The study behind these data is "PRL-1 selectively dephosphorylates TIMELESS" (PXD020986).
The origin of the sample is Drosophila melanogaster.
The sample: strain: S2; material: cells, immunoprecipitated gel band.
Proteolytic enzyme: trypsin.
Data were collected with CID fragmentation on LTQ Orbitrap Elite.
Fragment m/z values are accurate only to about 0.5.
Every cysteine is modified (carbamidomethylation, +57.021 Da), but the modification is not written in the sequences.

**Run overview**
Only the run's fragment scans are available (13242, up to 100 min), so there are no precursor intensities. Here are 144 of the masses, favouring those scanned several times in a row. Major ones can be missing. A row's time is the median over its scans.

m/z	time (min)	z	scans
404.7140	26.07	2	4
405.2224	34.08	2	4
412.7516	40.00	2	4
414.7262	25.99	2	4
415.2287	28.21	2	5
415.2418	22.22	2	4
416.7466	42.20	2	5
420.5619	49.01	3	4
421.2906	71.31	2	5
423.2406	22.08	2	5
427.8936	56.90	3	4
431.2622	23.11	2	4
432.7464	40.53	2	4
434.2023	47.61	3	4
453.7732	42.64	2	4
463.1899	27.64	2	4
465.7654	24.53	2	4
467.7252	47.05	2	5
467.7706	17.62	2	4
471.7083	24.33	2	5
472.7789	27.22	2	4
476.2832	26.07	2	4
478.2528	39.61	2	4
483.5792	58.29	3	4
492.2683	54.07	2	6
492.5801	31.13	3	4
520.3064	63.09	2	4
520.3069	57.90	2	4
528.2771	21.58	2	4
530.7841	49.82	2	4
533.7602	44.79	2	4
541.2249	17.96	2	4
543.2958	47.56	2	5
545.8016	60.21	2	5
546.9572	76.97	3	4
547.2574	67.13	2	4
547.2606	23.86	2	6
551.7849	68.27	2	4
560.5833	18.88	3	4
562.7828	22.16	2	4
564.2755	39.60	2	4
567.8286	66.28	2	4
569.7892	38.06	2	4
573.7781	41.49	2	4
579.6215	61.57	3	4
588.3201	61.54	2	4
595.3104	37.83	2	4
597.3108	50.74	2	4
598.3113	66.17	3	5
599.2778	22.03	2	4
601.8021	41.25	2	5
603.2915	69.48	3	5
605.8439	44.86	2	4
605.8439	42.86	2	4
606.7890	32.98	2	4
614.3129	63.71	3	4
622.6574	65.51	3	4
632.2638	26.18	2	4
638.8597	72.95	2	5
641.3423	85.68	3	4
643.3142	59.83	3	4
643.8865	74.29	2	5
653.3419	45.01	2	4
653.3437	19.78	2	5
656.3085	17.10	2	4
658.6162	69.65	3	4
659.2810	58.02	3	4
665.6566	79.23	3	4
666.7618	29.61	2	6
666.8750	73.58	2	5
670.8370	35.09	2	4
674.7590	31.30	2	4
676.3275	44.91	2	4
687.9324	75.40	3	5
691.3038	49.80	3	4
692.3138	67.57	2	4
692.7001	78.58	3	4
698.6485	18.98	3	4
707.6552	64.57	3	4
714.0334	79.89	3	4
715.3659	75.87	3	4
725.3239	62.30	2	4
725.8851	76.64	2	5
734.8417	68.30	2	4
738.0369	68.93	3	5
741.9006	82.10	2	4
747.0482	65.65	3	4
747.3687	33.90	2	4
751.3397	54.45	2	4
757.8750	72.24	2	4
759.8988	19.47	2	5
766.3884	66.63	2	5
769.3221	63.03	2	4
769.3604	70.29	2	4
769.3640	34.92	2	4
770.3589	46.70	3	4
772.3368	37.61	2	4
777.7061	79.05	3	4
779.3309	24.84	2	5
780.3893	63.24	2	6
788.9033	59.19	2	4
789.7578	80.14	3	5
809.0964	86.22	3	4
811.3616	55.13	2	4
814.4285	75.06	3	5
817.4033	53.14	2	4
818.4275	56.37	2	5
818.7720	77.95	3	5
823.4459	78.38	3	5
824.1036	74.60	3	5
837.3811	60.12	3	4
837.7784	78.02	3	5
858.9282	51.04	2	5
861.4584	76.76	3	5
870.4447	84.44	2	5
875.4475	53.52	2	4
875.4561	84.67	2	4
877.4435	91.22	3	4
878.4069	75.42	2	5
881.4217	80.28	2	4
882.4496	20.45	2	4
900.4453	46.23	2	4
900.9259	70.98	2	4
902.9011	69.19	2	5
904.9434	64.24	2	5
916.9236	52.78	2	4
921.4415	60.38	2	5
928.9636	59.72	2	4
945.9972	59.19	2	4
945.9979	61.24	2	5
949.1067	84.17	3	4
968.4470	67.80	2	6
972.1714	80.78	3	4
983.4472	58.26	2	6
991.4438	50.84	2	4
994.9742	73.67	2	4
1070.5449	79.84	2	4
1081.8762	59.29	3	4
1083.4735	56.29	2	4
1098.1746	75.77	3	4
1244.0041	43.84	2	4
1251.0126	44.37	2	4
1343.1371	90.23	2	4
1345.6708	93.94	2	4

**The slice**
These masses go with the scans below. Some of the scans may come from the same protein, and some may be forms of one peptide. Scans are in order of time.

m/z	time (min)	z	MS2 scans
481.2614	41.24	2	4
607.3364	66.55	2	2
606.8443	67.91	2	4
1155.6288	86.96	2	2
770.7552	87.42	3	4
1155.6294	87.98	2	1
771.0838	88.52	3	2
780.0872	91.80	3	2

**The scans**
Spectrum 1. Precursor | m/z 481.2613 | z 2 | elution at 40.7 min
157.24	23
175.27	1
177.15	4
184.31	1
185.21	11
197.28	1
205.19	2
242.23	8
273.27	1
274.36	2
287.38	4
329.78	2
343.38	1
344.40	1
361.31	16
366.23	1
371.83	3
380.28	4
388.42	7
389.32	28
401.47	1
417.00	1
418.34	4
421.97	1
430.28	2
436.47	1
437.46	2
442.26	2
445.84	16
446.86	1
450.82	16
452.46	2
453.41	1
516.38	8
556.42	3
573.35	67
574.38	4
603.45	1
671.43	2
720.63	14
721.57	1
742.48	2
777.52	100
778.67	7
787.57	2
First choice: AIGFGQNVR (high, 99%)
Protein: Protein timeless (tim, P49021)
Annotated peaks:
ion	m/z
a2+	157.24
b2+	185.21
b3+	242.23
y5++	287.38
y3+	388.42
b4+	389.32
a5+	418.34
y8++	445.84
y4+	516.38
y5+	573.35
b6+	574.38
y6+	720.63
y6+ isotope	721.57
y7+	777.52
y7+ isotope	778.67

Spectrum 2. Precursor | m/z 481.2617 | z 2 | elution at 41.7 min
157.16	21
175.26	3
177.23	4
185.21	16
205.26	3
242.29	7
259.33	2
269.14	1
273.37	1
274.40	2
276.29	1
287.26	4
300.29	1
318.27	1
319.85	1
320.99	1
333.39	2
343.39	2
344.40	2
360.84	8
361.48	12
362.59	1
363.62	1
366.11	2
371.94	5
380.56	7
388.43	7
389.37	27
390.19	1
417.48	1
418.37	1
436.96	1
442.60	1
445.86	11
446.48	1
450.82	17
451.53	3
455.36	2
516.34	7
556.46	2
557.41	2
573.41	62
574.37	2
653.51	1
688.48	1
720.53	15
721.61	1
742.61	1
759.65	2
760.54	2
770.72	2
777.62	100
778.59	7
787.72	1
The same precursor as scan 1. Recurring here: that scan's b4+, y3+, y4+, y5+, y5++, y6+, y7+ and y8++.
First choice: AIGFGQNVR (high, 99%)
Protein: Protein timeless (tim, P49021)
Annotated peaks:
ion	m/z
a2+ or y1-H2O+	157.16
y1+	175.26
b2+	185.21
b3+	242.29
y2+	274.40
y5++	287.26
y6++	360.84
y3+	388.43
b4+	389.37
b4+ isotope	390.19
y8++	445.86
y4+	516.34
y5+	573.41
y6+	720.53
y6+ isotope	721.61
y7-NH3+	760.54
y7+	777.62
y7+ isotope	778.59

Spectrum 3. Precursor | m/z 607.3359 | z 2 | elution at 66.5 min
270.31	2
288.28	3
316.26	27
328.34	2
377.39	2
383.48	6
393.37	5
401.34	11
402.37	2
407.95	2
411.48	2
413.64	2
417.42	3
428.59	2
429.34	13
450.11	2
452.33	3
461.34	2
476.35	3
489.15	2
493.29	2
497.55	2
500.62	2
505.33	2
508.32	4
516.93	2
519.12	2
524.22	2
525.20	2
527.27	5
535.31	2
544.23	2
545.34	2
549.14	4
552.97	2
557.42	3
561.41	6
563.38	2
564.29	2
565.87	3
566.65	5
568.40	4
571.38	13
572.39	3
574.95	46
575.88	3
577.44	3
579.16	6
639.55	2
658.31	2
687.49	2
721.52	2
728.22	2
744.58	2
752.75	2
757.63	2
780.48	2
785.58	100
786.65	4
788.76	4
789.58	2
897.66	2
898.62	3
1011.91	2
First choice: SDLIPLLEN[+0.9840]AK (medium, 70%)
Protein: Protein timeless (tim, P49021), if the peptide is right
Annotated peaks:
ion	m/z
b3+	316.26
y7++	393.37
a4+	401.34
b4+	429.34
b5-H2O+	508.32
y5-H2O+	557.42
b6+	639.55
y7+	785.58
y7+ isotope	786.65
y8+	898.62

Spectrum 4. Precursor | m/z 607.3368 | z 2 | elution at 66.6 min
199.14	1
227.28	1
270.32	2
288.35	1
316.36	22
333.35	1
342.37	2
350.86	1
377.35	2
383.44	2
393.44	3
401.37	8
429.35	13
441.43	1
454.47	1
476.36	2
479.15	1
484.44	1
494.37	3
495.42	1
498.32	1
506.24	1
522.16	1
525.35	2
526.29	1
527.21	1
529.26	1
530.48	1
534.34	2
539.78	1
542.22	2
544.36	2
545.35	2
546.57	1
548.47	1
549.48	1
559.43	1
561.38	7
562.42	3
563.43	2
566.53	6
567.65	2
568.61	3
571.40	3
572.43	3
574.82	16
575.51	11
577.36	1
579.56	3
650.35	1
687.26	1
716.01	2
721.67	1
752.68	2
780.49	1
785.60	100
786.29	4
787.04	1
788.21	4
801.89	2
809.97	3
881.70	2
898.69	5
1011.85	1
First choice: SDLIPLLEN[+0.9840]AK (fairly high, 90%)
Protein: Protein timeless (tim, P49021)
Annotated peaks:
ion	m/z
b3+	316.36
y7++	393.44
a4+	401.37
b4+	429.35
y5+	575.51
y7+	785.60
y8+	898.69

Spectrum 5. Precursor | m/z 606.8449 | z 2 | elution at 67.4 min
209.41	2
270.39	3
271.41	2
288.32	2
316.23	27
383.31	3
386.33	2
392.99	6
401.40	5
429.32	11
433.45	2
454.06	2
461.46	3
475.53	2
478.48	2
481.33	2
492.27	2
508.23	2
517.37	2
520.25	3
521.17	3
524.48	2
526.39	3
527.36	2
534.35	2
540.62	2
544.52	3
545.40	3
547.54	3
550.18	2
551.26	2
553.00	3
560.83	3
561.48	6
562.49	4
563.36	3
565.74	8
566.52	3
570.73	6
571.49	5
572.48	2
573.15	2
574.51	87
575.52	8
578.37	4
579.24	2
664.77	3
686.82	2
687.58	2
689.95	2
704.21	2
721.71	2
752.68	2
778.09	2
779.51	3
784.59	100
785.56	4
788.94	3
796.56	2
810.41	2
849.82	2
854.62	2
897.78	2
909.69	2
First choice: SDLIPLLENAK (fairly high, 90%)
Protein: Protein timeless (tim, P49021)
Annotated peaks:
ion	m/z
b3+	316.23
a4+	401.40
b4+	429.32
y4+	461.46
b5+	526.39
y5+	574.51
y5+ isotope	575.52
y6+	687.58
y7+	784.59
y7+ isotope	785.56

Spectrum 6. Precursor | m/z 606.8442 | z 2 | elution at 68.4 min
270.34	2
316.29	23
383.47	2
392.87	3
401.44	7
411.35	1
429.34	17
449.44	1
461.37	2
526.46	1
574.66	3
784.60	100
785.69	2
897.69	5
The same precursor as scan 5. Recurring here: that scan's b3+, b4+, b5+, y4+ and y7+.
First choice: SDLIPLLENAK (high, 99%)
Protein: Protein timeless (tim, P49021)
Annotated peaks:
ion	m/z
b3+	316.29
y7++	392.87
a4+	401.44
b4-H2O+	411.35
b4+	429.34
y4+	461.37
b5+	526.46
y7+	784.60
y7+ isotope	785.69
y8+	897.69

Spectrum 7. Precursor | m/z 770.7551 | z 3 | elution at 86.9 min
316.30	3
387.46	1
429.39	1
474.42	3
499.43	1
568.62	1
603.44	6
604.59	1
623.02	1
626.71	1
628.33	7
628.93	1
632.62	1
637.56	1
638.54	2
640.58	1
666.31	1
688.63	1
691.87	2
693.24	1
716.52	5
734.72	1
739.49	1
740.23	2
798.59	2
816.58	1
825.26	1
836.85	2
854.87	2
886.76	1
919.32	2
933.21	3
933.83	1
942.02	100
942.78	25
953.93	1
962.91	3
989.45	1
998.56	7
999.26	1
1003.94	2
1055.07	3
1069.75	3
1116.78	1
First choice: SDLIPLLENAKDDAVLESVIR (high, 99%)
Protein: Protein timeless (tim, P49021)
Annotated peaks:
ion	m/z
b3+	316.30
y4+	474.42
y5+	603.44
y5+ isotope	604.59
y17+++	628.33
y6+	716.52
b16++	854.87
b17++	919.32
b18++	962.91

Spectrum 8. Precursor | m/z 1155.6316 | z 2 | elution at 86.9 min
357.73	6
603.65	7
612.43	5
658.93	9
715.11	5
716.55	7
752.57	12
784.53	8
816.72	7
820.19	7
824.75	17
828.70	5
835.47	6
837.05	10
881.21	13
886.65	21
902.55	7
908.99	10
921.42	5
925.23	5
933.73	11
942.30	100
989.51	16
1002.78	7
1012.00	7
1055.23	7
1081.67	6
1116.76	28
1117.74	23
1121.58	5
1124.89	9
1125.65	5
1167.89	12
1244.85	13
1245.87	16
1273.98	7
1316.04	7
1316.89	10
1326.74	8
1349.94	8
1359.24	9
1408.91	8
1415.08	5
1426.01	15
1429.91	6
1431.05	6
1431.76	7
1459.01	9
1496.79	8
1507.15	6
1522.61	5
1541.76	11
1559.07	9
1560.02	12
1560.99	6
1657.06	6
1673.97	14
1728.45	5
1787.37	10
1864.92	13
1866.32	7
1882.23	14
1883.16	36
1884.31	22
First choice: SDLIPLLENAKDDAVLESVIR (high, 99%)
Protein: Protein timeless (tim, P49021)
Annotated peaks:
ion	m/z
y5+	603.65
y6+	716.55
b7+	752.57
y8+	886.65
y10+	1116.76
y10+ isotope	1117.74
y11+	1244.85
y13+	1429.91
y13+ isotope	1431.05
y14+	1559.07
y17+	1882.23

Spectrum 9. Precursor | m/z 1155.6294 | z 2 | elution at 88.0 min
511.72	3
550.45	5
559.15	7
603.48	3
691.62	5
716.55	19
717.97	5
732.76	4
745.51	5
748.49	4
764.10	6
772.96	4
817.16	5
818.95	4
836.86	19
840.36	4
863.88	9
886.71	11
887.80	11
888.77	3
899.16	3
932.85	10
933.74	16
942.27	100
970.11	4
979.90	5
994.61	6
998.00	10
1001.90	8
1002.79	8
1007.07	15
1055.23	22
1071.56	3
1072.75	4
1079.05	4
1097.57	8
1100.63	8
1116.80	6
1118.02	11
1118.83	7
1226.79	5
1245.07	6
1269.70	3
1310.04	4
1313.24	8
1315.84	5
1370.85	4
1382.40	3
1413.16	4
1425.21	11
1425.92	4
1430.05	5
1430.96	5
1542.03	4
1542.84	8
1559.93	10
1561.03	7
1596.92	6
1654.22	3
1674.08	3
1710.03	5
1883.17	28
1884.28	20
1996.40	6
Same precursor as scan 8. The peaks in common include that scan's y5+, y6+, y8+, y10+, y11+ and y13+.
First choice: SDLIPLLENAKDDAVLESVIR (high, 99%)
Protein: Protein timeless (tim, P49021)
Annotated peaks:
ion	m/z
y10++	559.15
y5+	603.48
y6+	716.55
y15++	836.86
b8-H2O+	863.88
y8+	886.71
y17-H2O++	932.85
y9+	1001.90
y10+	1116.80
y11-H2O+	1226.79
y11+	1245.07
b12+	1310.04
y12+	1315.84
b13+	1425.21
y13+	1430.05
y13+ isotope	1430.96
y14-NH3+	1542.03
y15-H2O+	1654.22

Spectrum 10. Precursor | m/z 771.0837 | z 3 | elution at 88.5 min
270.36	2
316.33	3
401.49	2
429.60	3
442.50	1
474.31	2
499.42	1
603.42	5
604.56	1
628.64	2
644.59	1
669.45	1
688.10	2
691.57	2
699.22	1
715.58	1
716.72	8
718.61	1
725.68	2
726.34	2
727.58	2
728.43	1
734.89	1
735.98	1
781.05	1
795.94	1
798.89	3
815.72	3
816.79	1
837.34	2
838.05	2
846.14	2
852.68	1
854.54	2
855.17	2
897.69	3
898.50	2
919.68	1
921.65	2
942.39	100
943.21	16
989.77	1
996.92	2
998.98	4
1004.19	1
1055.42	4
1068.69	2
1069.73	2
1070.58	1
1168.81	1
Relative to scan 9, this peptide measures about 0.99 Da heavier. The peaks in common include that scan's y5+, y6+ and y15++.
First choice: SDLIPLLEN[+0.9840]AKDDAVLESVIR (fairly high, 85%)
Protein: Protein timeless (tim, P49021)
Annotated peaks:
ion	m/z
b3+	316.33
b4+	429.60
y5+	603.42
y5+ isotope	604.56
y17+++	628.64
y6+	716.72
y7+	815.72
y7+ isotope	816.79
y15++	837.34
y17++	942.39
y18++	998.98
y19++	1055.42

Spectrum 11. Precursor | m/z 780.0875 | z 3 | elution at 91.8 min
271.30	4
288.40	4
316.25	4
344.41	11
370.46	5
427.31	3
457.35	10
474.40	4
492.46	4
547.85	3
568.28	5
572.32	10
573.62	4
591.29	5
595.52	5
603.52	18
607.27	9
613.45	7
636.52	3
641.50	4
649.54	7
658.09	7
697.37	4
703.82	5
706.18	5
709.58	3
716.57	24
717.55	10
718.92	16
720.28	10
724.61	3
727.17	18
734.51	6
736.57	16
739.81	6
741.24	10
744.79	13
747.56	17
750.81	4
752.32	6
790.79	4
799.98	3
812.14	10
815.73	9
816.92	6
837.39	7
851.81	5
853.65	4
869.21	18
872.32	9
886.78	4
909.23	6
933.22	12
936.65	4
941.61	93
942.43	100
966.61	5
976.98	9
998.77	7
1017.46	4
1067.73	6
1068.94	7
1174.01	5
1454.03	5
First choice: S[+27.9949]DLIPLLENAKDDAVLESVIR (low, 50%); alternatively [+27.9949]-SDLIPLLENAKDDAVLESVIR (very low, 30%)
Positional isomers that this scan does not fully resolve.
Protein: Protein timeless (tim, P49021), if the peptide is right
Annotated peaks, taking the likeliest candidate:
ion	m/z
y2-NH3+	271.30
y2+	288.40
a3+	316.25
b3+	344.41
y3-NH3+	370.46
b4+	457.35
y4+	474.40
b10++	547.85
y5+	603.52
y6+	716.57
y6+ isotope	717.55
b13++	727.17
b15++	812.14
y7+	815.73
y7+ isotope	816.92
y8+	886.78
b17++	933.22
y17++	941.61
b18++	976.98

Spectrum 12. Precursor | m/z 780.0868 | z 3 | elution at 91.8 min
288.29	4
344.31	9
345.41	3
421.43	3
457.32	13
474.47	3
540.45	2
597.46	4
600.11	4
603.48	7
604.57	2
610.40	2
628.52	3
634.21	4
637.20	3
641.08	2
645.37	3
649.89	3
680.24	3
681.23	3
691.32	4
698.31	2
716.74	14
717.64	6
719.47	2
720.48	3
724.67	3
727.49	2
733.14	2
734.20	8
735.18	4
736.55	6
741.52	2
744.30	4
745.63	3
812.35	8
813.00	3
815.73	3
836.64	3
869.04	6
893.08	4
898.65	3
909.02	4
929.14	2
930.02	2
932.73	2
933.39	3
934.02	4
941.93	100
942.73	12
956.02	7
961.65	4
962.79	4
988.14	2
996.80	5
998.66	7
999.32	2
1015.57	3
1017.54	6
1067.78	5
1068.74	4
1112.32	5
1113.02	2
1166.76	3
First choice: S[+27.9949]DLIPLLENAKDDAVLESVIR (low, 50%); alternatively [+27.9949]-SDLIPLLENAKDDAVLESVIR (very low, 35%)
Positional isomers that this scan does not fully resolve.
Protein: Protein timeless (tim, P49021)
Annotated peaks, taking the likeliest candidate:
ion	m/z
y2+	288.29
b3+	344.31
b4+	457.32
y4+	474.47
y5+	603.48
y5+ isotope	604.57
y6+	716.74
y6+ isotope	717.64
b15++	812.35
y7+	815.73
y15++	836.64
y16++	893.08
y17++	941.93
y20++	1112.32

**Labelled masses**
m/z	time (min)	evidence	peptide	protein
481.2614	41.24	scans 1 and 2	AIGFGQNVR	tim
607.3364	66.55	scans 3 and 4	SDLIPLLEN[+0.9840]AK	tim
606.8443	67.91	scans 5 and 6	SDLIPLLENAK	tim
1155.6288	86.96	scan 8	SDLIPLLENAKDDAVLESVIR	tim
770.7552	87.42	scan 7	SDLIPLLENAKDDAVLESVIR	tim
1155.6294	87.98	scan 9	SDLIPLLENAKDDAVLESVIR	tim
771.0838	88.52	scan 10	SDLIPLLEN[+0.9840]AKDDAVLESVIR	tim
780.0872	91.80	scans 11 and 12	S[+27.9949]DLIPLLENAKDDAVLESVIR (site uncertain)	tim

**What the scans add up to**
- Scans 1, 2, 4, 5, 6, 7, 8, 9, 10 and 12: 3 peptides of Protein timeless (tim, P49021). These scans cover residues 55-84 of its 1398 residues. Scans 3 and 11 may belong here too.